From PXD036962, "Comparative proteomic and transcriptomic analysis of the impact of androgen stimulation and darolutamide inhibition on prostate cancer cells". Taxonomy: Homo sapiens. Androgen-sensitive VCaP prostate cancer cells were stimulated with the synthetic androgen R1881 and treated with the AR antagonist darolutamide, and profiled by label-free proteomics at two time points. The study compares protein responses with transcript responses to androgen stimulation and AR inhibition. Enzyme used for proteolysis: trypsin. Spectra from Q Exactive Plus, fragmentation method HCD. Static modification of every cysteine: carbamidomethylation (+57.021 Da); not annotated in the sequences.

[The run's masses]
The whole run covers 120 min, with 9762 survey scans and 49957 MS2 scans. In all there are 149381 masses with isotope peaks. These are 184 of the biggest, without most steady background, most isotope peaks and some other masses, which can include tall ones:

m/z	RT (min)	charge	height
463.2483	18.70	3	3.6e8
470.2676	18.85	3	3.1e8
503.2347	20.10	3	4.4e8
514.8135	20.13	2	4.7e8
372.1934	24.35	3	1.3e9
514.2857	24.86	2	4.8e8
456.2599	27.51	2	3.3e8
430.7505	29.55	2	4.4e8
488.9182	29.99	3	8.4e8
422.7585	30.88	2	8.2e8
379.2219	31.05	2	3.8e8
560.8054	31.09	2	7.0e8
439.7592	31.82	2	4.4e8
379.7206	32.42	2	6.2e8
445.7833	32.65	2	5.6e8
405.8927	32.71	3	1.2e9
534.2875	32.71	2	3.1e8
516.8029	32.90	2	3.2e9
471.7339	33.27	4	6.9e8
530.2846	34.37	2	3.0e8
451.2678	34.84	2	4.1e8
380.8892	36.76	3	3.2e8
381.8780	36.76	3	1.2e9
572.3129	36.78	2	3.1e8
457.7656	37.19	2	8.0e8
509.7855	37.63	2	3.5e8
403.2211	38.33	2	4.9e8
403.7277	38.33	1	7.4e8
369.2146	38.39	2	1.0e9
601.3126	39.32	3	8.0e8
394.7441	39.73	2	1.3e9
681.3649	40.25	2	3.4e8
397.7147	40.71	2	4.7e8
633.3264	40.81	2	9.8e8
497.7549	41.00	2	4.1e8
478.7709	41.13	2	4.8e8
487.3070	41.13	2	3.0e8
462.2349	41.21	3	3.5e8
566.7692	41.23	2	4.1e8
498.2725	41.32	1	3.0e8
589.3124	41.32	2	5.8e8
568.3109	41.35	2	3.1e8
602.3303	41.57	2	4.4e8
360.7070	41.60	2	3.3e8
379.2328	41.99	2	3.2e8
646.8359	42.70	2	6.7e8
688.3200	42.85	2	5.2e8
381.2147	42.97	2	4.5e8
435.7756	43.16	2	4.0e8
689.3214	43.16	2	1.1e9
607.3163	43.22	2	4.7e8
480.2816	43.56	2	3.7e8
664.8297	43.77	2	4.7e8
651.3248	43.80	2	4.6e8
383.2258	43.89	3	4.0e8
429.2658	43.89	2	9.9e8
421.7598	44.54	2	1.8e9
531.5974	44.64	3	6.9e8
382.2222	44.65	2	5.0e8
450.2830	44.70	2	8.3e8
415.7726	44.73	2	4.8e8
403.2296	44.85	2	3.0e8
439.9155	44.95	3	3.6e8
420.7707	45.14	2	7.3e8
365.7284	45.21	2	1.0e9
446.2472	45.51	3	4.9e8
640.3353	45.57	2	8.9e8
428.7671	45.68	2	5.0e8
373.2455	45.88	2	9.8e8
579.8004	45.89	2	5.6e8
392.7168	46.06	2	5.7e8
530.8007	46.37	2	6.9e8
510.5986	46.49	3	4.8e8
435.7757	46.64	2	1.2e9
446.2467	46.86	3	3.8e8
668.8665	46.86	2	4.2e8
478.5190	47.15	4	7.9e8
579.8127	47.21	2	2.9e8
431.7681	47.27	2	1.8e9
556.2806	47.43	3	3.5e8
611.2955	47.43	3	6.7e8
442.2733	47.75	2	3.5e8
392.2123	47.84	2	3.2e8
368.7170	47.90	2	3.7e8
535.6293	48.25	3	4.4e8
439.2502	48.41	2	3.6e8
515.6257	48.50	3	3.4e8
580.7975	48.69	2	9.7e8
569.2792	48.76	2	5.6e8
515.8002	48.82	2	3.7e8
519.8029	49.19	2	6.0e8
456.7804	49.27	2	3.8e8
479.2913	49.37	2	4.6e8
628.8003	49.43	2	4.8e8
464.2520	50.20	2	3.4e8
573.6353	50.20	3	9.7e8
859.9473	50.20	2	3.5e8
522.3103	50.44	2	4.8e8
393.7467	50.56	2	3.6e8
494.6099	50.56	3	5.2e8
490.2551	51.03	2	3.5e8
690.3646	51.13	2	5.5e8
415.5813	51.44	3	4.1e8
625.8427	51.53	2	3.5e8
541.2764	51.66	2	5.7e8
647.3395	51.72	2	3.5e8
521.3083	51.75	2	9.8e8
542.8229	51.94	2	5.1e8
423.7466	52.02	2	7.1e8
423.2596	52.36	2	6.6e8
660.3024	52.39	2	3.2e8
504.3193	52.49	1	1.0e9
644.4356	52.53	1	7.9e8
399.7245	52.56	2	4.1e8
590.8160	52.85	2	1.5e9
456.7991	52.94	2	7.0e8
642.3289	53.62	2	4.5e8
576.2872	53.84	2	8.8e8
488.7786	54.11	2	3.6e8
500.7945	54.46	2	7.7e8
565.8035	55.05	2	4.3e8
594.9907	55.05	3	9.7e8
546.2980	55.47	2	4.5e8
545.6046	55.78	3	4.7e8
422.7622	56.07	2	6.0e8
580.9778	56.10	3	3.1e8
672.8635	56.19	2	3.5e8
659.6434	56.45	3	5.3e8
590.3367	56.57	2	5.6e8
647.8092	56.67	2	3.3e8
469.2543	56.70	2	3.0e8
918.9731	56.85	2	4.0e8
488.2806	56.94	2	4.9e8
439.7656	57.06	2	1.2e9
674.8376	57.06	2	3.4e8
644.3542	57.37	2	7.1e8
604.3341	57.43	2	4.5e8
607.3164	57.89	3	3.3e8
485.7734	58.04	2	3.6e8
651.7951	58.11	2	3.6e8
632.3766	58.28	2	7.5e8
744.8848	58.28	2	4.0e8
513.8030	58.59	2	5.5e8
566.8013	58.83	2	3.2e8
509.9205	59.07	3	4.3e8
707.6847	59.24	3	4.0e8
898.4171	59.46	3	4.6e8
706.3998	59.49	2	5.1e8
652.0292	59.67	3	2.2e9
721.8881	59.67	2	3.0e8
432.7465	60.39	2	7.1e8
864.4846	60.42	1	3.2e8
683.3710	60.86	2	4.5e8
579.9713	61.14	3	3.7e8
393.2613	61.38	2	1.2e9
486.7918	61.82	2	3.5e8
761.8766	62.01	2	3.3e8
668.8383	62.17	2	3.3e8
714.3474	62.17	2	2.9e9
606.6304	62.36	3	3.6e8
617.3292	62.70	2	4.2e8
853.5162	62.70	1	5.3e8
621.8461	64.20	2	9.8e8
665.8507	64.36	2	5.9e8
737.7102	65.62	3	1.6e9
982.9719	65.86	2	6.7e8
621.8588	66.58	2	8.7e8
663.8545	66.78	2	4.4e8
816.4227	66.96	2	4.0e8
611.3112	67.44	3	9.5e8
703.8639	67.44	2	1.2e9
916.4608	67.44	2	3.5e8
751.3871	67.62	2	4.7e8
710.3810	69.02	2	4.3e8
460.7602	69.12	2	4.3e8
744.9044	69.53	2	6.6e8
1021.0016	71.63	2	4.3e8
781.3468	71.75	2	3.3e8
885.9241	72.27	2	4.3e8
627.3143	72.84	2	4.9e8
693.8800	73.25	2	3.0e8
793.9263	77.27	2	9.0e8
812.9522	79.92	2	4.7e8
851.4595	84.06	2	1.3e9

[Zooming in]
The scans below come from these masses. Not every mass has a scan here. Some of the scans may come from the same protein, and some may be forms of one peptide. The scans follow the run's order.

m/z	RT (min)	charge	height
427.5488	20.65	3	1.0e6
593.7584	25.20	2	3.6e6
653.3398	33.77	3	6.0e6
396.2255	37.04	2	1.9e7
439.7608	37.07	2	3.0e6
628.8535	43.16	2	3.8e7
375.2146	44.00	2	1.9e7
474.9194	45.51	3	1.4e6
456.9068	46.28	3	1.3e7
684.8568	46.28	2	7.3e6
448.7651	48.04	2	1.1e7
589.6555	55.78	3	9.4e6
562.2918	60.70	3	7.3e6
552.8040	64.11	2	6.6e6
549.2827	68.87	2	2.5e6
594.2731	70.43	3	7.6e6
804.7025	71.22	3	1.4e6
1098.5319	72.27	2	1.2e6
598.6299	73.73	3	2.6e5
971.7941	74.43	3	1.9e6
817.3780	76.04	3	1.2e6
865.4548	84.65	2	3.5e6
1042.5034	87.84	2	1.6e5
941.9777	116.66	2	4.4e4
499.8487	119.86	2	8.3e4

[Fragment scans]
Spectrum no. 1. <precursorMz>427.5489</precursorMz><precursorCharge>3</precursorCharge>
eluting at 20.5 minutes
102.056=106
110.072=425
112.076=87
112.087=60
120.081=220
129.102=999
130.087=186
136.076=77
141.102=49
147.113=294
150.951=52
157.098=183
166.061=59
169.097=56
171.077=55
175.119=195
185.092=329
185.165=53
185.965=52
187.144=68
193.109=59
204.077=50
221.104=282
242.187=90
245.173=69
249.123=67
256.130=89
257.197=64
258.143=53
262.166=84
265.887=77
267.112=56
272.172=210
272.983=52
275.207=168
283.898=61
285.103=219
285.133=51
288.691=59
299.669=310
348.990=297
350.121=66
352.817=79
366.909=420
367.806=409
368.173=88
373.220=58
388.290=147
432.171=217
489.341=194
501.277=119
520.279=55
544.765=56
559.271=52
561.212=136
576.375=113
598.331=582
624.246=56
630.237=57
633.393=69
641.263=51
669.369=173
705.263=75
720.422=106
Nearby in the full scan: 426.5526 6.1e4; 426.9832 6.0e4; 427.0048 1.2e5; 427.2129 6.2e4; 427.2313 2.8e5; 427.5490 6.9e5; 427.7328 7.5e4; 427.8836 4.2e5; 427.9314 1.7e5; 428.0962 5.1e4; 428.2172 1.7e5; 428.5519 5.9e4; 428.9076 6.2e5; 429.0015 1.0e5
ID: M(+15.99)HFESGSTLKK - 99%
Peak labels: 102.056 -> imm E; 110.072 -> imm H; 120.081 -> imm F; 129.102 -> y_1-H2O; 130.087 -> y_1-NH3; 147.113 -> y_1; 221.104 -> b_2-CH4SO; 245.173 -> y_4^2; 257.197 -> y_2-H2O; 275.207 -> y_2; 285.103 -> b_2; 288.691 -> y_5^2; 368.173 -> b_3-CH4SO; 388.290 -> y_3; 432.171 -> b_3; 489.341 -> y_4; 561.212 -> b_4; 576.375 -> y_5; 630.237 -> b_5-H2O; 633.393 -> y_6; 641.263 -> b_6-CH4SO; 705.263 -> b_6; 720.422 -> y_7

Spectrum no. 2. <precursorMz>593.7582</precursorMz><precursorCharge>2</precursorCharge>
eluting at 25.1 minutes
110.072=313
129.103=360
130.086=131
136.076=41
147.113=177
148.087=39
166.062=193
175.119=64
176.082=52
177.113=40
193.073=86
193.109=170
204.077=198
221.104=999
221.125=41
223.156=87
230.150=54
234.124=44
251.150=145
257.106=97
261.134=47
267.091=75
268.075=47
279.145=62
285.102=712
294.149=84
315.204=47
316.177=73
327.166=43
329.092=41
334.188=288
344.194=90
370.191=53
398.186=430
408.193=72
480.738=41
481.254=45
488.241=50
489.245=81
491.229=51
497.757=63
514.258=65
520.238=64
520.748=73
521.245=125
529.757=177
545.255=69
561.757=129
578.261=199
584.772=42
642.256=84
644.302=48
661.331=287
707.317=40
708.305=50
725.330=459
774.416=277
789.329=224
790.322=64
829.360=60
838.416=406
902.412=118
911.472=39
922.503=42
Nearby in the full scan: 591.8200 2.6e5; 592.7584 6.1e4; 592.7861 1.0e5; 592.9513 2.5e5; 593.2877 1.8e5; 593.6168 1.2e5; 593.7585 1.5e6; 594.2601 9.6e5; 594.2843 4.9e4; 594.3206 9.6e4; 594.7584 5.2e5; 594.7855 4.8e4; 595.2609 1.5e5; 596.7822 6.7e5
ID: M(+15.99)HIFSM(+31.99)NMK - 50%; alternatively M(+15.99)HIFSMNM(+31.99)K - 40%
Too few site-determining ions to place the modification firmly.
Peak labels under the best match: 110.072 -> imm H; 129.103 -> y_1-H2O; 130.086 -> y_1-NH3; 147.113 -> y_1; 221.104 -> b_2-CH4SO; 257.106 -> a_2; 267.091 -> b_2-H2O; 285.102 -> b_2; 334.188 -> b_3-CH4SO; 370.191 -> a_3; 398.186 -> b_3; 481.254 -> b_4-CH4SO; 520.238 -> y_8^2; 545.255 -> b_4; 561.757 -> p-CH4SO^2; 642.256 -> y_5; 789.329 -> y_6; 902.412 -> y_7

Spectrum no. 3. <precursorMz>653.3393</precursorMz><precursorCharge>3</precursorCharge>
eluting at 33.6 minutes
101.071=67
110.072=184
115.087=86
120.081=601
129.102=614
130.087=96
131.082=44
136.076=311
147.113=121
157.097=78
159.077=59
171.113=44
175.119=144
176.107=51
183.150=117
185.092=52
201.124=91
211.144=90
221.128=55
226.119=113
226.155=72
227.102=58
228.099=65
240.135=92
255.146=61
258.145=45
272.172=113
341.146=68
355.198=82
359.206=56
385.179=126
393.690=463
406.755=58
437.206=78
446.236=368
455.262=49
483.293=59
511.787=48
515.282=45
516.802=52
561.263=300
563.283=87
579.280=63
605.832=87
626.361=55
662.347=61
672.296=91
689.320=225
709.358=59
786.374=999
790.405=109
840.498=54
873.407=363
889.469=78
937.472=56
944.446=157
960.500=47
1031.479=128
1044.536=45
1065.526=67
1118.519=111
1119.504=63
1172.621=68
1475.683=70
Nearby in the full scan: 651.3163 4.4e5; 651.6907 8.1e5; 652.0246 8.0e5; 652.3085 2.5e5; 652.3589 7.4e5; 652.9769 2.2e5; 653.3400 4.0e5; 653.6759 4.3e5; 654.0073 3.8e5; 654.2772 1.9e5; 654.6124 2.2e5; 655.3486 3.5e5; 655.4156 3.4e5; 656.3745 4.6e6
ID: KPEKPLFSSASPQDSSPR - 99%
Peak labels: 101.071 -> imm Q; 120.081 -> imm F; 131.082 -> internal-SA-CO; 157.097 -> internal-SP-CO; 159.077 -> internal-SA; 175.119 -> y_1; 183.150 -> internal-PL-CO; 185.092 -> internal-SP; 211.144 -> internal-PL; 226.119 -> internal-PQ; 226.155 -> b_2; 227.102 -> internal-PE; 240.135 -> internal-EK-H2O; 255.146 -> y_2-NH3; 258.145 -> internal-EK; 272.172 -> y_2; 341.146 -> internal-PQD; 355.198 -> b_3; 359.206 -> y_3; 385.179 -> y_7-NH3^2; 393.690 -> y_7^2; 437.206 -> y_8^2; 446.236 -> y_4; 455.262 -> b_8-H2O^2; 483.293 -> b_4; 561.263 -> y_5; 672.296 -> y_6-NH3; 689.320 -> y_6; 786.374 -> y_7; 840.498 -> b_7; 873.407 -> y_8; 944.446 -> y_9; 1031.479 -> y_10

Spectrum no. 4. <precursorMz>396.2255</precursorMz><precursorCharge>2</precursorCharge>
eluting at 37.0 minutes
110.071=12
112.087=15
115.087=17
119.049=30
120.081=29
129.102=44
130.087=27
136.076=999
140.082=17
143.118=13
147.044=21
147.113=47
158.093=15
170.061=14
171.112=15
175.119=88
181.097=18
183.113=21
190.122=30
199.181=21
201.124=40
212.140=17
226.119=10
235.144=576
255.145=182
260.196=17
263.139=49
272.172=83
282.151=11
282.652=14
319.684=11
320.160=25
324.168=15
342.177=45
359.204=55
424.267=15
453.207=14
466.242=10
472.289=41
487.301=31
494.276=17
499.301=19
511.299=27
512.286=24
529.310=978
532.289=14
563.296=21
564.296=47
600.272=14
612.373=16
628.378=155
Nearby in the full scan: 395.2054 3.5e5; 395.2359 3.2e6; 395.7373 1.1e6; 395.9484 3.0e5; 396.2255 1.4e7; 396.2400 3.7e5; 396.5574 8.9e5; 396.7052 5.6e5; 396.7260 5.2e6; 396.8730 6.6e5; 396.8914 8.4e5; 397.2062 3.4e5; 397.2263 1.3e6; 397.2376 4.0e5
ID: YVGLSPR - 99%
Peak labels: 112.087 -> imm R-NH3; 136.076 -> imm Y; 143.118 -> internal-GL-CO; 158.093 -> y_1-NH3; 171.112 -> internal-GL; 175.119 -> y_1; 183.113 -> internal-LS-H2O; 201.124 -> internal-LS; 235.144 -> a_2; 255.145 -> y_2-NH3; 263.139 -> b_2; 272.172 -> y_2; 320.160 -> b_3; 342.177 -> y_3-NH3; 359.204 -> y_3; 472.289 -> y_4; 511.299 -> y_5-H2O; 512.286 -> y_5-NH3; 529.310 -> y_5; 628.378 -> y_6

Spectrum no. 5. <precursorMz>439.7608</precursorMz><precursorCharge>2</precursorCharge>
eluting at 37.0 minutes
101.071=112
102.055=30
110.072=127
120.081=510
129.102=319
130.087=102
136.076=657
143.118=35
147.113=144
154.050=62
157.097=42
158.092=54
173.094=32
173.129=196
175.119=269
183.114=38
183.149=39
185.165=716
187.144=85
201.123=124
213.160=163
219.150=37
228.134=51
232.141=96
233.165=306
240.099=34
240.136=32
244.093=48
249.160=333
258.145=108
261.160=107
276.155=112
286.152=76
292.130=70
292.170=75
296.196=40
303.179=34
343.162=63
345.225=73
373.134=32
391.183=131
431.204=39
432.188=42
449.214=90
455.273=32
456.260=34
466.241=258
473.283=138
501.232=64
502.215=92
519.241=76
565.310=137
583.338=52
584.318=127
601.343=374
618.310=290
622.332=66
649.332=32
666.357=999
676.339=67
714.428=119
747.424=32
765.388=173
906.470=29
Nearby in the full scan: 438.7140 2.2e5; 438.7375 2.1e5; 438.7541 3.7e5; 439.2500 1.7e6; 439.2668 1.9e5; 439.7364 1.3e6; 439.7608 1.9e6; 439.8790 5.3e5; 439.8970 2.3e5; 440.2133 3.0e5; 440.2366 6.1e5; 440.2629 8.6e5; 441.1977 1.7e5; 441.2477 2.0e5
ID: LVTVYQR - 99%
Peak labels: 101.071 -> imm Q; 136.076 -> imm Y; 158.092 -> y_1-NH3; 175.119 -> y_1; 185.165 -> a_2; 213.160 -> b_2; 286.152 -> y_2-NH3; 296.196 -> b_3-H2O; 303.179 -> y_2; 449.214 -> y_3-NH3; 466.241 -> y_3; 565.310 -> y_4; 649.332 -> y_5-NH3; 666.357 -> y_5

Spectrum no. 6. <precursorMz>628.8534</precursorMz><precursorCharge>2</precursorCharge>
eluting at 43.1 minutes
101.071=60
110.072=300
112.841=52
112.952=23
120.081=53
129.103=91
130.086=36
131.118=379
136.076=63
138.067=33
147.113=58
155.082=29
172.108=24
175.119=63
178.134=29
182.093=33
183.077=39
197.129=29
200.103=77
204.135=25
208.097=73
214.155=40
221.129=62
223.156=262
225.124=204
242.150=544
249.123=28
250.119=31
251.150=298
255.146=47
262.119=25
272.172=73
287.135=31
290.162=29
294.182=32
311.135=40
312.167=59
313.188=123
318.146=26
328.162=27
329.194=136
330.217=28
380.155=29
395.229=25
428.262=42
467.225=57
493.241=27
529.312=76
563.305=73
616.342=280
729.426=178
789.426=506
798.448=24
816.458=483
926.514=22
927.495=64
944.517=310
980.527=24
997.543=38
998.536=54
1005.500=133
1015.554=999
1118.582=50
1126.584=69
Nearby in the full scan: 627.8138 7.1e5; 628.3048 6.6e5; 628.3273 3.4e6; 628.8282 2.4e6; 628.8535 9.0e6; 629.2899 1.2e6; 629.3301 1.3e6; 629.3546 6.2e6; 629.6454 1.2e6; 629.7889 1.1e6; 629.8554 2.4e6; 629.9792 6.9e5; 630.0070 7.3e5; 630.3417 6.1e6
ID: LQAQSLSTVGPR - 99%
Peak labels: 101.071 -> imm Q; 155.082 -> internal-GP; 172.108 -> internal-QA-CO; 175.119 -> y_1; 200.103 -> internal-QA; 214.155 -> a_2; 225.124 -> b_2-NH3; 242.150 -> b_2; 255.146 -> y_2-NH3; 272.172 -> y_2; 287.135 -> internal-AQS; 312.167 -> y_3-NH3; 313.188 -> b_3; 328.162 -> internal-QAQ; 329.194 -> y_3; 428.262 -> y_4; 529.312 -> y_5; 563.305 -> y_11-H2O^2; 616.342 -> y_6; 729.426 -> y_7; 798.448 -> y_8-H2O; 816.458 -> y_8; 926.514 -> y_9-H2O; 927.495 -> y_9-NH3; 944.517 -> y_9; 997.543 -> y_10-H2O; 998.536 -> y_10-NH3; 1015.554 -> y_10; 1126.584 -> y_11-NH3

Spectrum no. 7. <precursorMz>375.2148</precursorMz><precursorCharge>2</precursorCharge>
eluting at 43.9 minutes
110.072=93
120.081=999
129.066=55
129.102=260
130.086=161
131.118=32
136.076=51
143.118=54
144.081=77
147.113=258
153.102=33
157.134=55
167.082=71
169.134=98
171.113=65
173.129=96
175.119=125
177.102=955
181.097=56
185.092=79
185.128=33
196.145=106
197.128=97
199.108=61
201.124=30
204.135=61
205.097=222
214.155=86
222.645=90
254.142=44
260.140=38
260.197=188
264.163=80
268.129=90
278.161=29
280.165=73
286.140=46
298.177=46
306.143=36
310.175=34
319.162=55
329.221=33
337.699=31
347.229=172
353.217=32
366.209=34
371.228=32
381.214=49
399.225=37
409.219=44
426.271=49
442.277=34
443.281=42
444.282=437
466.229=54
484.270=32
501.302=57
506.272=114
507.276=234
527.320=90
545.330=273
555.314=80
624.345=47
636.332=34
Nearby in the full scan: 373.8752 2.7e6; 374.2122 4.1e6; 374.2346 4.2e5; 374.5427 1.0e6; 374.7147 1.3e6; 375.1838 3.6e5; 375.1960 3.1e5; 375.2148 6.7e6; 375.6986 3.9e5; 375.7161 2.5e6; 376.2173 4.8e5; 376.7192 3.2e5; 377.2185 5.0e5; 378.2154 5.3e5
ID: GFTPSLK - 98%
Peak labels: 120.081 -> imm F; 129.102 -> y_1-H2O; 130.086 -> y_1-NH3; 147.113 -> y_1; 167.082 -> internal-PS-H2O; 171.113 -> internal-TP-CO; 173.129 -> internal-SL-CO; 177.102 -> a_2; 181.097 -> internal-TP-H2O; 185.092 -> internal-PS; 199.108 -> internal-TP; 201.124 -> internal-SL; 205.097 -> b_2; 222.645 -> y_4^2; 260.197 -> y_2; 264.163 -> y_5-H2O^2; 268.129 -> internal-TPS-H2O; 280.165 -> internal-PSL-H2O; 286.140 -> internal-TPS; 298.177 -> internal-PSL; 306.143 -> b_3; 329.221 -> y_3-H2O; 337.699 -> y_6-H2O^2; 347.229 -> y_3; 366.209 -> p-H2O^2; 399.225 -> internal-TPSL; 426.271 -> y_4-H2O; 444.282 -> y_4; 527.320 -> y_5-H2O; 545.330 -> y_5

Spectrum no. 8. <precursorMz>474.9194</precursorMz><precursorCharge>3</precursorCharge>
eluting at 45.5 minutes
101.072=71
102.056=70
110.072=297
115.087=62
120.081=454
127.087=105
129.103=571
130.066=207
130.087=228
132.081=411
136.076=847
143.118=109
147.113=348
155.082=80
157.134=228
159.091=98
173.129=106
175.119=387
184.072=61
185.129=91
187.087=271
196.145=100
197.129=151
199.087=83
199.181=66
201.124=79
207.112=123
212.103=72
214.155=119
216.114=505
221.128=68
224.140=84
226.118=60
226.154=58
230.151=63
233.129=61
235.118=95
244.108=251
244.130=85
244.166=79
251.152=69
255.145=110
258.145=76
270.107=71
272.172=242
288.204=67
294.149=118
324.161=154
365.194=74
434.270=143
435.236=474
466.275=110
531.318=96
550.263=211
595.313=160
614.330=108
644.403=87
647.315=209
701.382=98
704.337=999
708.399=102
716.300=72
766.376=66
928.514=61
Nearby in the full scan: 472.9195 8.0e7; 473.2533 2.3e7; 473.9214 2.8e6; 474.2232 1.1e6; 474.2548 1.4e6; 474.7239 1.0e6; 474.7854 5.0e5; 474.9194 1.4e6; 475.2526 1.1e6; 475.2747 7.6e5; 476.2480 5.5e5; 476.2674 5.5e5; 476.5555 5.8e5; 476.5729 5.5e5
ID: YPPHLNPQDTLK - 90%
Peak labels: 101.072 -> imm Q; 110.072 -> imm H; 129.103 -> y_1-H2O; 130.087 -> y_1-NH3; 136.076 -> imm Y; 147.113 -> y_1; 233.129 -> a_2; 701.382 -> y_6; 928.514 -> y_8

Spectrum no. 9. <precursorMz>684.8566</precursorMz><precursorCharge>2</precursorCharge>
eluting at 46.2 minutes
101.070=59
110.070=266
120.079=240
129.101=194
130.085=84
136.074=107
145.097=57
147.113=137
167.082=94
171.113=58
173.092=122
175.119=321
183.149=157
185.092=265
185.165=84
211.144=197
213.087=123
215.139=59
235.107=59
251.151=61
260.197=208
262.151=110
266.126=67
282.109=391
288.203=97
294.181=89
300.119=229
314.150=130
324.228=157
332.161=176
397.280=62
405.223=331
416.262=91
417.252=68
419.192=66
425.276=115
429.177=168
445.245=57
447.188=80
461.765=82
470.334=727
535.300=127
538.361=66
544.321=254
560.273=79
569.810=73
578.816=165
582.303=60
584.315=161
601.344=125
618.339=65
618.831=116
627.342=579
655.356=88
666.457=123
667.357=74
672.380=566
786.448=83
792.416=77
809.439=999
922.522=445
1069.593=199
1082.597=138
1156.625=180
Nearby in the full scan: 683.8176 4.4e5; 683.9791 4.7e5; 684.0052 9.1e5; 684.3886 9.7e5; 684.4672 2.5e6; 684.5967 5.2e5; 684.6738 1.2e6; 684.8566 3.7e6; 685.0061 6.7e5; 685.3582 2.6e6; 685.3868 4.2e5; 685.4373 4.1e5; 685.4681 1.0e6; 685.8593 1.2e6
ID: DPSFLHQQQLR - 99%
Peak labels: 101.070 -> imm Q; 110.070 -> imm H; 120.079 -> imm F; 175.119 -> y_1; 185.092 -> a_2; 213.087 -> b_2; 235.107 -> internal-SF; 251.151 -> internal-LH; 266.126 -> internal-HQ; 282.109 -> b_3-H2O; 288.203 -> y_2; 300.119 -> b_3; 314.150 -> internal-PSF-H2O; 332.161 -> internal-PSF; 405.223 -> y_6^2; 416.262 -> y_3; 419.192 -> a_4; 429.177 -> b_4-H2O; 445.245 -> internal-PSFL; 447.188 -> b_4; 461.765 -> y_7^2; 535.300 -> y_8^2; 544.321 -> y_4; 560.273 -> b_5; 569.810 -> y_9-H2O^2; 578.816 -> y_9^2; 582.303 -> internal-PSFLH; 618.339 -> y_10-H2O^2; 618.831 -> y_10-NH3^2; 627.342 -> y_10^2; 655.356 -> y_5-NH3; 672.380 -> y_5; 792.416 -> y_6-NH3; 809.439 -> y_6; 922.522 -> y_7; 1069.593 -> y_8; 1156.625 -> y_9

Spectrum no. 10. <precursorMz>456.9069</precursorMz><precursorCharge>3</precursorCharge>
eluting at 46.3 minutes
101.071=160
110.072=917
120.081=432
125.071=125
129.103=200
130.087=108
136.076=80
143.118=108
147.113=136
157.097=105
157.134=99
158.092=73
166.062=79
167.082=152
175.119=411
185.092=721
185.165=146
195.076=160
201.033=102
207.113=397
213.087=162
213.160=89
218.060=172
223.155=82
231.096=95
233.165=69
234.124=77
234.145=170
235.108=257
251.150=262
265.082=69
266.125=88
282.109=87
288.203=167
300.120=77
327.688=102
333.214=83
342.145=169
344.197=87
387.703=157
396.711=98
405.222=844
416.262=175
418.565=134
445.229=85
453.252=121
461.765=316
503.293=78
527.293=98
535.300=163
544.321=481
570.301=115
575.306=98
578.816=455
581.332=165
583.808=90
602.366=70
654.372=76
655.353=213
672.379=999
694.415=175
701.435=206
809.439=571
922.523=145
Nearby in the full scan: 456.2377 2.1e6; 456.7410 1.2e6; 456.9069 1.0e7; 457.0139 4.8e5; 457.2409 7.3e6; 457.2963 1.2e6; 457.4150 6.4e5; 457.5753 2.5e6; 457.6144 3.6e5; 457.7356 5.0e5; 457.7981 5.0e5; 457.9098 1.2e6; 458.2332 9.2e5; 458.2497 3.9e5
Same neutral mass as scan 9, at another charge and at about the same time. Recurring here: scan 9's y_4, y_5, y_6, y_6^2, y_7, y_7^2, y_8^2 and y_9^2.
ID: DPSFLHQQQLR - 99%
Peak labels: 101.071 -> imm Q; 110.072 -> imm H; 120.081 -> imm F; 158.092 -> y_1-NH3; 175.119 -> y_1; 185.092 -> a_2; 195.076 -> b_2-H2O; 207.113 -> internal-SF-CO; 213.087 -> b_2; 223.155 -> internal-LH-CO; 235.108 -> internal-SF; 251.150 -> internal-LH; 266.125 -> internal-HQ; 282.109 -> b_3-H2O; 288.203 -> y_2; 300.120 -> b_3; 396.711 -> y_6-NH3^2; 405.222 -> y_6^2; 416.262 -> y_3; 418.565 -> y_10^3; 453.252 -> y_7-NH3^2; 461.765 -> y_7^2; 527.293 -> y_4-NH3; 535.300 -> y_8^2; 544.321 -> y_4; 570.301 -> y_9-NH3^2; 578.816 -> y_9^2; 655.353 -> y_5-NH3; 672.379 -> y_5; 809.439 -> y_6; 922.523 -> y_7

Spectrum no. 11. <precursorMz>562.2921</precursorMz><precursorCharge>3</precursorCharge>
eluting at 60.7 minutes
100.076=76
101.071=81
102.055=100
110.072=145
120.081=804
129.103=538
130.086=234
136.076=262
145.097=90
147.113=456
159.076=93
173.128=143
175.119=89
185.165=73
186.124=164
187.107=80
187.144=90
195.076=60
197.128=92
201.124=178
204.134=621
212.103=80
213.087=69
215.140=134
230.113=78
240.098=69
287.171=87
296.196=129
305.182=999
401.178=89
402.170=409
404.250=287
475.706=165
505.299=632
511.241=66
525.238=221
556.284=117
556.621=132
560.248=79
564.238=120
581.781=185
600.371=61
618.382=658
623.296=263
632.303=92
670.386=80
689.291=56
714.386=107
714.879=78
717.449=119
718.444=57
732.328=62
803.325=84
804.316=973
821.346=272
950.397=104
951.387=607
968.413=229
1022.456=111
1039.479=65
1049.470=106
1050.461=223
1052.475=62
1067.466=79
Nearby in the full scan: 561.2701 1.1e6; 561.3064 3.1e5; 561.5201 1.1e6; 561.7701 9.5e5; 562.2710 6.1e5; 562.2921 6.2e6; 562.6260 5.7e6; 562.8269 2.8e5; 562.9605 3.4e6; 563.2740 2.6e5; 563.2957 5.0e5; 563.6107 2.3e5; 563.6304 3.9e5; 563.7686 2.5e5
ID: QEYREDFVLTVTGK - 99%
Peak labels: 101.071 -> a_1; 102.055 -> imm E; 120.081 -> imm F; 129.103 -> y_1-H2O; 130.086 -> y_1-NH3; 136.076 -> imm Y; 147.113 -> y_1; 159.076 -> internal-TG; 173.128 -> internal-TV-CO; 186.124 -> y_2-H2O; 187.107 -> y_2-NH3; 187.144 -> internal-LT-CO; 197.128 -> internal-LT-H2O; 201.124 -> internal-TV; 204.134 -> y_2; 215.140 -> internal-LT; 230.113 -> a_2; 240.098 -> b_2-H2O; 287.171 -> y_3-H2O; 305.182 -> y_3; 401.178 -> internal-RED; 402.170 -> b_6-H2O^2; 404.250 -> y_4; 475.706 -> b_7-H2O^2; 505.299 -> y_5; 525.238 -> b_8-H2O^2; 556.284 -> p-H2O^3; 556.621 -> p-NH3^3; 560.248 -> b_4-NH3; 564.238 -> internal-YRED; 581.781 -> b_9-H2O^2; 600.371 -> y_6-H2O; 618.382 -> y_6; 632.303 -> b_10-H2O^2; 689.291 -> b_5-NH3; 714.386 -> y_12^2; 717.449 -> y_7; 803.325 -> b_6-H2O; 804.316 -> b_6-NH3; 821.346 -> b_6; 950.397 -> b_7-H2O; 951.387 -> b_7-NH3; 968.413 -> b_7; 1049.470 -> b_8-H2O; 1050.461 -> b_8-NH3

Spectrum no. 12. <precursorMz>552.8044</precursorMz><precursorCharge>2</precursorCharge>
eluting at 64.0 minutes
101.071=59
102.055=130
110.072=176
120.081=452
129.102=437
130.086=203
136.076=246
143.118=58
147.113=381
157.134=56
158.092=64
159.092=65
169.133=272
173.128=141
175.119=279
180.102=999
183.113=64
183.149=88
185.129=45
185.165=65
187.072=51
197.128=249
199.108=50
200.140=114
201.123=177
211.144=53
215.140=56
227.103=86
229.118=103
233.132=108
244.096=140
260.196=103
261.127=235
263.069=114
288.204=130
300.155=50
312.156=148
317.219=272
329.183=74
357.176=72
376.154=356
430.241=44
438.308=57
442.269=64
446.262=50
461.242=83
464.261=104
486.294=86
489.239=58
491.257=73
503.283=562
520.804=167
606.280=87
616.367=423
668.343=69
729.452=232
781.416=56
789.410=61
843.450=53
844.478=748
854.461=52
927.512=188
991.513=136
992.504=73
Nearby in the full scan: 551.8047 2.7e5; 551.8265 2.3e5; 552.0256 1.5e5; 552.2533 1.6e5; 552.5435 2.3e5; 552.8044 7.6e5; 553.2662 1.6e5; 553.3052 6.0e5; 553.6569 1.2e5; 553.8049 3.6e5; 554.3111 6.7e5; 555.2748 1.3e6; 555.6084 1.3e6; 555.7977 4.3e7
ID: LM(+15.99)DLLGEGLK - 99%
Peak labels: 102.055 -> imm E; 129.102 -> y_1-H2O; 130.086 -> y_1-NH3; 147.113 -> y_1; 197.128 -> b_2-CH4SO; 233.132 -> a_2; 260.196 -> y_2; 261.127 -> b_2; 300.155 -> internal-LGE; 312.156 -> b_3-CH4SO; 317.219 -> y_3; 357.176 -> internal-LGEG; 376.154 -> b_3; 446.262 -> y_4; 461.242 -> a_4; 489.239 -> b_4; 503.283 -> y_5; 520.804 -> p-CH4SO^2; 616.367 -> y_6; 729.452 -> y_7; 844.478 -> y_8; 927.512 -> y_9-CH4SO; 991.513 -> y_9

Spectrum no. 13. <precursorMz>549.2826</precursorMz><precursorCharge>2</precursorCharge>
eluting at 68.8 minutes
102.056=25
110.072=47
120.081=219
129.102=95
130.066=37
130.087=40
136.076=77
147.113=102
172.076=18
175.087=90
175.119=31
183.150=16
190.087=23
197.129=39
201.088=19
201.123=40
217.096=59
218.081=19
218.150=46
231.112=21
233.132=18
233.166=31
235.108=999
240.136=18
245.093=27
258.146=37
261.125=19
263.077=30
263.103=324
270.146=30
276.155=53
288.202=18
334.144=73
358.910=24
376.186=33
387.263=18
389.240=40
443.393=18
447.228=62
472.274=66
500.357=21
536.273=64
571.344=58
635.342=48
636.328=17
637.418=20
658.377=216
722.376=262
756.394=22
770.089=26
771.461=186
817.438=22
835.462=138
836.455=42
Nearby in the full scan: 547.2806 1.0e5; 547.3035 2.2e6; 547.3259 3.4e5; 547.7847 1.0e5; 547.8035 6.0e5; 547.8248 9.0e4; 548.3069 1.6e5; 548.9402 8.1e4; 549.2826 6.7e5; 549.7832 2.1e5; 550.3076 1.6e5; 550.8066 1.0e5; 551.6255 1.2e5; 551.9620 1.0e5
ID: DFLSVM(+15.99)LEK - 99%
Peak labels: 102.056 -> imm E; 120.081 -> imm F; 129.102 -> y_1-H2O; 130.087 -> y_1-NH3; 147.113 -> y_1; 201.123 -> internal-LS; 233.132 -> internal-M(+15.99)L-CO; 235.108 -> a_2; 245.093 -> b_2-H2O; 258.146 -> y_2-H2O; 261.125 -> internal-M(+15.99)L; 263.103 -> b_2; 276.155 -> y_2; 334.144 -> internal-SVM(+15.99); 376.186 -> b_3; 389.240 -> y_3; 447.228 -> internal-LSVM(+15.99); 472.274 -> y_4-CH4SO; 536.273 -> y_4; 571.344 -> y_5-CH4SO; 635.342 -> y_5; 658.377 -> y_6-CH4SO; 722.376 -> y_6; 771.461 -> y_7-CH4SO; 835.462 -> y_7

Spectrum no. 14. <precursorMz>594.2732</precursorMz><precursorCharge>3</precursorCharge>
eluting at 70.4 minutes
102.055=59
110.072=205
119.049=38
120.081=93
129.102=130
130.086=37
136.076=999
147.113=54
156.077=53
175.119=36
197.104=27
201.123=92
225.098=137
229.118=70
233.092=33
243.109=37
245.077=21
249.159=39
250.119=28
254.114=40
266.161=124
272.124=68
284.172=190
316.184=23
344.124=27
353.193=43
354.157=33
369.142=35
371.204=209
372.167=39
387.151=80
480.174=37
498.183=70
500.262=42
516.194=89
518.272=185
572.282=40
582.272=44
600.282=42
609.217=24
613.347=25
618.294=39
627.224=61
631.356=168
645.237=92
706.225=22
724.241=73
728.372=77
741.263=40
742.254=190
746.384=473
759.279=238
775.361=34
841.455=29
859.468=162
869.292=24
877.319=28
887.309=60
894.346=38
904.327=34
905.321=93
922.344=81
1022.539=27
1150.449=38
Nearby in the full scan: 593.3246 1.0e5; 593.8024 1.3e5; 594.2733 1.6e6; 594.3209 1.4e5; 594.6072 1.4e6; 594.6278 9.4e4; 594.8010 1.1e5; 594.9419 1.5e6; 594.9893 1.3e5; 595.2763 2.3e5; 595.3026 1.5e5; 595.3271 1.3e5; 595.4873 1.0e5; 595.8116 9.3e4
ID: (+27.99)-KDDEENYLDLFSHK - 90%
Peak labels: 102.055 -> imm E; 110.072 -> imm H; 120.081 -> imm F; 129.102 -> a_1; 130.086 -> y_1-NH3; 136.076 -> imm Y; 147.113 -> y_1; 197.104 -> internal-SH-CO; 201.123 -> internal-LD-CO; 225.098 -> internal-SH; 229.118 -> internal-LD; 245.077 -> internal-DE; 254.114 -> b_2-H2O; 266.161 -> y_2-H2O; 272.124 -> b_2; 284.172 -> y_2; 316.184 -> y_5^2; 353.193 -> y_3-H2O; 354.157 -> internal-FSH-H2O; 369.142 -> b_3-H2O; 371.204 -> y_3; 372.167 -> internal-FSH; 387.151 -> b_3; 498.183 -> b_4-H2O; 500.262 -> y_4-H2O; 516.194 -> b_4; 518.272 -> y_4; 613.347 -> y_5-H2O; 627.224 -> b_5-H2O; 631.356 -> y_5; 645.237 -> b_5; 728.372 -> y_6-H2O; 741.263 -> b_6-H2O; 742.254 -> b_6-NH3; 746.384 -> y_6; 759.279 -> b_6; 841.455 -> y_7-H2O; 859.468 -> y_7; 894.346 -> a_7; 904.327 -> b_7-H2O; 905.321 -> b_7-NH3; 922.344 -> b_7; 1022.539 -> y_8; 1150.449 -> b_9

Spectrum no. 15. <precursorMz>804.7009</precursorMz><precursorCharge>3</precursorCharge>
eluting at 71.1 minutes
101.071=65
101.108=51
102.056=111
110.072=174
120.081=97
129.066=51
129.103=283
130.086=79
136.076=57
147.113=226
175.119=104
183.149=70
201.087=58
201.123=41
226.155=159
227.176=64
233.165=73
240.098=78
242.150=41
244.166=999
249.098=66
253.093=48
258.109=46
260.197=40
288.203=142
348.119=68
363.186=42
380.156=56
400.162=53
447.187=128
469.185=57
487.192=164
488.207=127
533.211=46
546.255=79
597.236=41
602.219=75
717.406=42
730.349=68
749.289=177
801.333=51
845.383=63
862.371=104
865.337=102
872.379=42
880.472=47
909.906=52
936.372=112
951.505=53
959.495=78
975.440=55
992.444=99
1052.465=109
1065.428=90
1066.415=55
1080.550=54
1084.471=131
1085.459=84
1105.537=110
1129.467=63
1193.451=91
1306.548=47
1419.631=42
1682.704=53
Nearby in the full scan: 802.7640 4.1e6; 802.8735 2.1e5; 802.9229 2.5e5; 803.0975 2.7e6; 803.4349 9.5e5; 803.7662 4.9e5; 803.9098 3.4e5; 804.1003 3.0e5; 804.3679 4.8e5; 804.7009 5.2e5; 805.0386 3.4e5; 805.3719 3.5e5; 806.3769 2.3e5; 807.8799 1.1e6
ID: SREDM(+15.99)TEAEQIIFDHFSDPK picked at isotope +1 - 99%
Peak labels: 101.071 -> imm Q; 101.108 -> imm K; 102.056 -> imm E; 110.072 -> imm H; 120.081 -> imm F; 129.103 -> y_1-H2O; 130.086 -> y_1-NH3; 147.113 -> y_1; 201.087 -> internal-EA; 226.155 -> y_2-H2O; 227.176 -> internal-II; 240.098 -> internal-EQ-H2O; 242.150 -> internal-QI; 244.166 -> y_2; 253.093 -> internal-DH; 258.109 -> internal-EQ; 400.162 -> internal-FDH; 447.187 -> internal-FSDP; 487.192 -> internal-DHFS; 488.207 -> b_4; 533.211 -> b_9^2; 597.236 -> b_10^2; 730.349 -> y_6; 801.333 -> b_7-CH4SO; 845.383 -> y_7; 865.337 -> b_7; 872.379 -> b_8-CH4SO; 909.906 -> b_15^2; 936.372 -> b_8; 992.444 -> y_8; 1065.428 -> b_9; 1084.471 -> b_18^2; 1105.537 -> y_9; 1193.451 -> b_10; 1306.548 -> b_11; 1419.631 -> b_12

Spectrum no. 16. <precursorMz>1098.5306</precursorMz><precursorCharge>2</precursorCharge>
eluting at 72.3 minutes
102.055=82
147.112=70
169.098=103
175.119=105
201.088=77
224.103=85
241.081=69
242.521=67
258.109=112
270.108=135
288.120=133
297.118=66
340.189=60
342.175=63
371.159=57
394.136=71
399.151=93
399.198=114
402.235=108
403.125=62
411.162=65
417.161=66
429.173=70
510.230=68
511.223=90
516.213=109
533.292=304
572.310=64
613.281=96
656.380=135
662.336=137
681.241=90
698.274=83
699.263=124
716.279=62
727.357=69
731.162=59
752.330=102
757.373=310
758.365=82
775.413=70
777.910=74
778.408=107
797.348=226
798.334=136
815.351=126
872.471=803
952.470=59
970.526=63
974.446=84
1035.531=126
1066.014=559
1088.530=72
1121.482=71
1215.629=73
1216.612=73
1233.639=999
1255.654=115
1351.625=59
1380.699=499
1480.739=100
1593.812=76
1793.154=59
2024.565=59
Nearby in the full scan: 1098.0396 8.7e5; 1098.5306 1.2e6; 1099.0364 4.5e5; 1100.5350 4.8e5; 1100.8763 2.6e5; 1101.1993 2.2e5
ID: ESAEGQNVFPTYPLEGSELK picked at isotope +1 - 99%
Peak labels: 102.055 -> a_1; 147.112 -> y_1; 201.088 -> internal-AE; 258.109 -> internal-AEG; 270.108 -> b_3-H2O; 288.120 -> b_3; 342.175 -> internal-QNV; 399.151 -> b_4-H2O; 399.198 -> internal-GQNV; 417.161 -> b_4; 429.173 -> internal-EGQN; 533.292 -> y_5; 572.310 -> internal-PTYPL; 613.281 -> internal-PLEGSE; 662.336 -> y_6; 698.274 -> b_7-H2O; 699.263 -> b_7-NH3; 716.279 -> b_7; 775.413 -> y_7; 797.348 -> b_8-H2O; 815.351 -> b_8; 872.471 -> y_8; 1035.531 -> y_9; 1215.629 -> y_11-H2O; 1216.612 -> y_11-NH3; 1233.639 -> y_11; 1380.699 -> y_12; 1593.812 -> y_14

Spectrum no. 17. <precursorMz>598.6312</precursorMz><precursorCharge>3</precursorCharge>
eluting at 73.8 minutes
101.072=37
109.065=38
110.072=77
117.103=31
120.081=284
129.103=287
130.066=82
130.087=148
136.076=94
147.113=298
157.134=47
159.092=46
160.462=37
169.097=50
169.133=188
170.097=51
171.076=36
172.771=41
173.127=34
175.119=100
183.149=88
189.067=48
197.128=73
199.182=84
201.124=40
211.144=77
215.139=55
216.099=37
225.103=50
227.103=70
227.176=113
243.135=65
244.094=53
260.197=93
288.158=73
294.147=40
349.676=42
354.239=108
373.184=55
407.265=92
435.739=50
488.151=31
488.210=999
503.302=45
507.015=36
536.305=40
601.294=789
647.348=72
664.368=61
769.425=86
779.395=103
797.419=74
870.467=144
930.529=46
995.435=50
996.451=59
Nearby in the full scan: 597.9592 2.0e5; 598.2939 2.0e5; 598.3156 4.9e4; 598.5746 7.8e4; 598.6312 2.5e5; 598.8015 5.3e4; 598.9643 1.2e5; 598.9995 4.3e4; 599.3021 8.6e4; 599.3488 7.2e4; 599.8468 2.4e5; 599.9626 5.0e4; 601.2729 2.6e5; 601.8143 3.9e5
ID: no reliable match

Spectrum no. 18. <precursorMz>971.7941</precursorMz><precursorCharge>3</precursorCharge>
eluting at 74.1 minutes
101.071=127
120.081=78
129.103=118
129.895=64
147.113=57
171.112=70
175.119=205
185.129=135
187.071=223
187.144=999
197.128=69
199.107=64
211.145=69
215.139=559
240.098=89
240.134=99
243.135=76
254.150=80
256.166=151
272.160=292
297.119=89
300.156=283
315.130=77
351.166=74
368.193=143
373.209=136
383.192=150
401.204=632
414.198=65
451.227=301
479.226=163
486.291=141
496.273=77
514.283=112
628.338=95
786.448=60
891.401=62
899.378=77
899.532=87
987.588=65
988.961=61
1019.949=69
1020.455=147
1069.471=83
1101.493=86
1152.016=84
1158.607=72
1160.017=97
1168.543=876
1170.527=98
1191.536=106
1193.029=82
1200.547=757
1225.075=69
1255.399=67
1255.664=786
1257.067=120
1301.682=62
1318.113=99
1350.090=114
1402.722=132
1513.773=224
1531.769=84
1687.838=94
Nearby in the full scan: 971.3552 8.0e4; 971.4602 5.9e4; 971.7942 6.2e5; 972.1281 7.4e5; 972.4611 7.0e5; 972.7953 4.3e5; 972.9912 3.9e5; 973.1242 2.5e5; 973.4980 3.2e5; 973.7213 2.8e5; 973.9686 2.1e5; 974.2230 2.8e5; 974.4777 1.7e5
ID: TLGEIPTYGLAGNREEQEELM(+15.99)DFER - 90%
Peak labels: 101.071 -> imm Q; 120.081 -> imm F; 171.112 -> internal-LG; 175.119 -> y_1; 185.129 -> internal-LA; 187.071 -> internal-GE; 187.144 -> a_2; 197.128 -> b_2-H2O; 199.107 -> internal-PT; 211.145 -> internal-IP; 215.139 -> b_2; 243.135 -> internal-EI; 254.150 -> b_3-H2O; 272.160 -> b_3; 300.156 -> internal-LGE; 373.209 -> a_4; 383.192 -> b_4-H2O; 401.204 -> b_4; 451.227 -> y_3; 486.291 -> a_5; 496.273 -> b_5-H2O; 514.283 -> b_5; 899.378 -> y_14^2; 1019.949 -> y_17^2; 1020.455 -> y_17^2 M+1; 1101.493 -> y_18^2; 1152.016 -> y_19^2; 1168.543 -> y_20-CH4SO^2; 1191.536 -> y_20-H2O^2; 1200.547 -> y_20^2; 1257.067 -> y_21^2; 1318.113 -> y_23-CH4SO^2; 1350.090 -> y_23^2

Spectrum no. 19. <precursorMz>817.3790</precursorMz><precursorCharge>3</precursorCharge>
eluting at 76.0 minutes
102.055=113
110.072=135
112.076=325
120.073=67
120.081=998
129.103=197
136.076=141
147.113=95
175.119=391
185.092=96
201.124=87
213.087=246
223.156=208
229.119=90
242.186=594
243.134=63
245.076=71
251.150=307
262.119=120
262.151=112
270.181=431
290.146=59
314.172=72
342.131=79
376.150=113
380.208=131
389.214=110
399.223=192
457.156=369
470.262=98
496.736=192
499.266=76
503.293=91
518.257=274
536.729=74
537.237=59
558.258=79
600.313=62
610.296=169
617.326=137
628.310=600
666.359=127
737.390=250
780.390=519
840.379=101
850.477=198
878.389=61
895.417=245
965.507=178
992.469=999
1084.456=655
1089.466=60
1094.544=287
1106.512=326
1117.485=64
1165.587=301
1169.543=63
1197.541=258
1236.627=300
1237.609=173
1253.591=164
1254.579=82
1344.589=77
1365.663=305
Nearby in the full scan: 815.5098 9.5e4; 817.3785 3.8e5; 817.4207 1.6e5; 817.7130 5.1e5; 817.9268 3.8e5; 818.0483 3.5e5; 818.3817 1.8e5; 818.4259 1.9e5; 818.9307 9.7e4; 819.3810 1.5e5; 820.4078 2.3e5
ID: HIFTEPDEDLFNPDYVEVDR - 99%
Peak labels: 102.055 -> imm E; 110.072 -> imm H; 120.081 -> imm F; 136.076 -> imm Y; 175.119 -> y_1; 185.092 -> internal-PD-CO; 201.124 -> internal-DL-CO; 213.087 -> internal-PD; 223.156 -> a_2; 229.119 -> internal-DL; 245.076 -> internal-DE; 251.150 -> b_2; 262.119 -> internal-FN; 290.146 -> y_2; 342.131 -> internal-EPD; 376.150 -> internal-PDY; 380.208 -> b_3-H2O; 389.214 -> y_3; 457.156 -> internal-PDED; 496.736 -> y_8^2; 499.266 -> b_4; 518.257 -> y_4; 600.313 -> a_5; 610.296 -> b_5-H2O; 617.326 -> y_5; 628.310 -> b_5; 780.390 -> y_6; 878.389 -> y_7-NH3; 895.417 -> y_7; 992.469 -> y_8; 1084.456 -> b_9; 1106.512 -> y_9; 1169.543 -> a_10; 1197.541 -> b_10; 1253.591 -> y_10

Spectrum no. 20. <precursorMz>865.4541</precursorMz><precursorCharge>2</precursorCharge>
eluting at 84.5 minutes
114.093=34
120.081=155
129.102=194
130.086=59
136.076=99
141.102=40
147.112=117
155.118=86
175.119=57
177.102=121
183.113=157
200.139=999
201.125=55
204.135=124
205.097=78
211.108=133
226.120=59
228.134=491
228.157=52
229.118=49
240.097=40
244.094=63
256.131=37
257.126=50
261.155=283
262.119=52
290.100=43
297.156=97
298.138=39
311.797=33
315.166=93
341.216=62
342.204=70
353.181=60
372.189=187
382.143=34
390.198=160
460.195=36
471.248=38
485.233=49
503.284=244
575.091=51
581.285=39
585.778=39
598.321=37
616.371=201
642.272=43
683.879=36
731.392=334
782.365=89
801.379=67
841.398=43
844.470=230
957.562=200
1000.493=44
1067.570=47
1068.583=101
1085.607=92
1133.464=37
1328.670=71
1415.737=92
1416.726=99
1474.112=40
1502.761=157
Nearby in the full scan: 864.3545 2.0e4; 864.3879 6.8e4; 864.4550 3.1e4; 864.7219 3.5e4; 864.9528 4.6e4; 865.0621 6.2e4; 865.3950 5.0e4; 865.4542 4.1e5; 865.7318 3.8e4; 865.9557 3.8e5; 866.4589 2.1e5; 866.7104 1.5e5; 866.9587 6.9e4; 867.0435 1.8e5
ID: NLSSDQQLIDLLENK - 99%
Peak labels: 129.102 -> y_1-H2O; 130.086 -> y_1-NH3; 147.112 -> y_1; 183.113 -> internal-LS-H2O; 200.139 -> a_2; 201.125 -> internal-LS; 211.108 -> b_2-NH3; 228.134 -> b_2; 229.118 -> internal-ID; 244.094 -> internal-DQ; 257.126 -> internal-QQ; 261.155 -> y_2; 290.100 -> internal-SSD; 297.156 -> b_3-H2O; 298.138 -> b_3-NH3; 315.166 -> b_3; 342.204 -> internal-LID; 372.189 -> y_3-H2O; 390.198 -> y_3; 471.248 -> internal-DLLE; 485.233 -> internal-DQQL; 503.284 -> y_4; 616.371 -> y_5; 731.392 -> y_6; 844.470 -> y_7; 957.562 -> y_8; 1415.737 -> y_12; 1502.761 -> y_13

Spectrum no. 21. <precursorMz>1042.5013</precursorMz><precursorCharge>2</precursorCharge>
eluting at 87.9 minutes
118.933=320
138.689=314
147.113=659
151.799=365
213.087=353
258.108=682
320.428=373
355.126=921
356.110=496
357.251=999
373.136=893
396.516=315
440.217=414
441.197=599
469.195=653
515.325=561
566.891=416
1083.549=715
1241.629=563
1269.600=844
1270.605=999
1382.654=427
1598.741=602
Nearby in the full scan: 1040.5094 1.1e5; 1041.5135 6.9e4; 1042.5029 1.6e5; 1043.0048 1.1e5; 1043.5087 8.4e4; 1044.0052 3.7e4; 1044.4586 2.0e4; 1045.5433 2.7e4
ID: QEDISEIWFEYEGTPLK - 90%
Peak labels: 147.113 -> y_1; 258.108 -> b_2; 355.126 -> b_3-H2O; 356.110 -> b_3-NH3; 357.251 -> y_3; 373.136 -> b_3; 469.195 -> b_4-NH3; 515.325 -> y_5; 1083.549 -> y_9; 1269.600 -> y_10; 1270.605 -> y_10 M+1

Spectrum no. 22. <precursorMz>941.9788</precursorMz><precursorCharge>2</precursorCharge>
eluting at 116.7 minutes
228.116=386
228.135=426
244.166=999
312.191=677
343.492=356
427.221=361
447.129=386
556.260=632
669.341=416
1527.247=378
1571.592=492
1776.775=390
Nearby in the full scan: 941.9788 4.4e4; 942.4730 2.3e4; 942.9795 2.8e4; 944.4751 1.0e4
ID: (+27.99)-ALVDELEWEIAQVDPK - 40%
Peak labels: 228.135 -> internal-QV; 244.166 -> y_2; 312.191 -> b_3; 427.221 -> b_4; 556.260 -> b_5; 669.341 -> b_6

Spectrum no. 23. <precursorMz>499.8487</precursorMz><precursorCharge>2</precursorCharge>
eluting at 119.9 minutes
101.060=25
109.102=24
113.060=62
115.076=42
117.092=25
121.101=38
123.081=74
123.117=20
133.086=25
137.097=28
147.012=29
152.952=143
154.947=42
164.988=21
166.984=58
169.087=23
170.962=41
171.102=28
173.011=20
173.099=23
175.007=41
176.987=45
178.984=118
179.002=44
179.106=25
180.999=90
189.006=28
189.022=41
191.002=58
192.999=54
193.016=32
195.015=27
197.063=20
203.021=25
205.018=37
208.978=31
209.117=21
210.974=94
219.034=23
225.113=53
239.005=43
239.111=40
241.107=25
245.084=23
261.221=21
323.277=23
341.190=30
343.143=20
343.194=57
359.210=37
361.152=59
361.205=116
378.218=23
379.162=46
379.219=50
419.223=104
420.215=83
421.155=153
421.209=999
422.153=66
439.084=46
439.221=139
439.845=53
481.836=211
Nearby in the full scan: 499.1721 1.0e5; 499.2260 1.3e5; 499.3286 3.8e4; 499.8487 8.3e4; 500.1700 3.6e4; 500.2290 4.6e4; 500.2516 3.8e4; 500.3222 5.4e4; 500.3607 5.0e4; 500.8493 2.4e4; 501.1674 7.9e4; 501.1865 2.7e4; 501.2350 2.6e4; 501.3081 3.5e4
ID: no confident match

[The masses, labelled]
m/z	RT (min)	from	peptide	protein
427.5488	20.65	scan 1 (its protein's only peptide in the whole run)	M(+15.99)HFESGSTLKK	UCHL3 (rests on one peptide)
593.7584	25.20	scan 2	M(+15.99)HIFSM(+31.99)NMK (site uncertain)	UBA2
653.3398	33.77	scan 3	KPEKPLFSSASPQDSSPR	NFIB (or a close relative)
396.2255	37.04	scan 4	YVGLSPR	NFIB (or a close relative)
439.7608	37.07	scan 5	LVTVYQR	CHD6
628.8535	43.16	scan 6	LQAQSLSTVGPR	SART1
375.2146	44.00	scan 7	GFTPSLK	ACSL5
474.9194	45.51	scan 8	YPPHLNPQDTLK	NFIB (or a close relative)
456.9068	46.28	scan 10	DPSFLHQQQLR	a variant or close relative of NFIB
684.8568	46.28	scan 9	DPSFLHQQQLR	a variant or close relative of NFIB
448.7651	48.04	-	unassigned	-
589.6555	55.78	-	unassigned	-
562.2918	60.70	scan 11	QEYREDFVLTVTGK	NFIB (or a close relative)
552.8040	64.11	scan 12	LM(+15.99)DLLGEGLK	RARS1
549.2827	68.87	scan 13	DFLSVM(+15.99)LEK	GSTK1
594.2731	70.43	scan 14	(+27.99)-KDDEENYLDLFSHK	KHDRBS1
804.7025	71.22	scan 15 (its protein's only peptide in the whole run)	SREDM(+15.99)TEAEQIIFDHFSDPK picked at isotope +1	PSME4 (rests on one peptide)
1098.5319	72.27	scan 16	ESAEGQNVFPTYPLEGSELK picked at isotope +1	CHD6
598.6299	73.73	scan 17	unassigned	-
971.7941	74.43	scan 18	TLGEIPTYGLAGNREEQEELM(+15.99)DFER	SART1
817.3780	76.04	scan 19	HIFTEPDEDLFNPDYVEVDR	CHD6
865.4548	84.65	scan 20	NLSSDQQLIDLLENK	CHD6
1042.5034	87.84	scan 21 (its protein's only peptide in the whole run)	QEDISEIWFEYEGTPLK	ATG5 (rests on one peptide)
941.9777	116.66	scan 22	(+27.99)-ALVDELEWEIAQVDPK (only a guess)	CNPY2, if the peptide is right
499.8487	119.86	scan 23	unassigned	-

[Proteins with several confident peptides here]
- Scans 3, 4, 8, 9, 10 and 11: 5 peptides of Isoform 5 of Nuclear factor 1 B-type (NFIB, O00712-5) or of its close relatives.
- Scans 5, 16, 19 and 20: 4 peptides of Chromodomain-helicase-DNA-binding protein 6 (CHD6, Q8TD26). These scans cover residues 360-379, 1401-1407, 1837-1851 and 2002-2021 of its 2715 residues.
- Scans 6 and 18: 2 peptides of U4/U6.U5 tri-snRNP-associated protein 1 (SART1, O43290). These scans cover residues 374-385 and 562-586 of its 800 residues.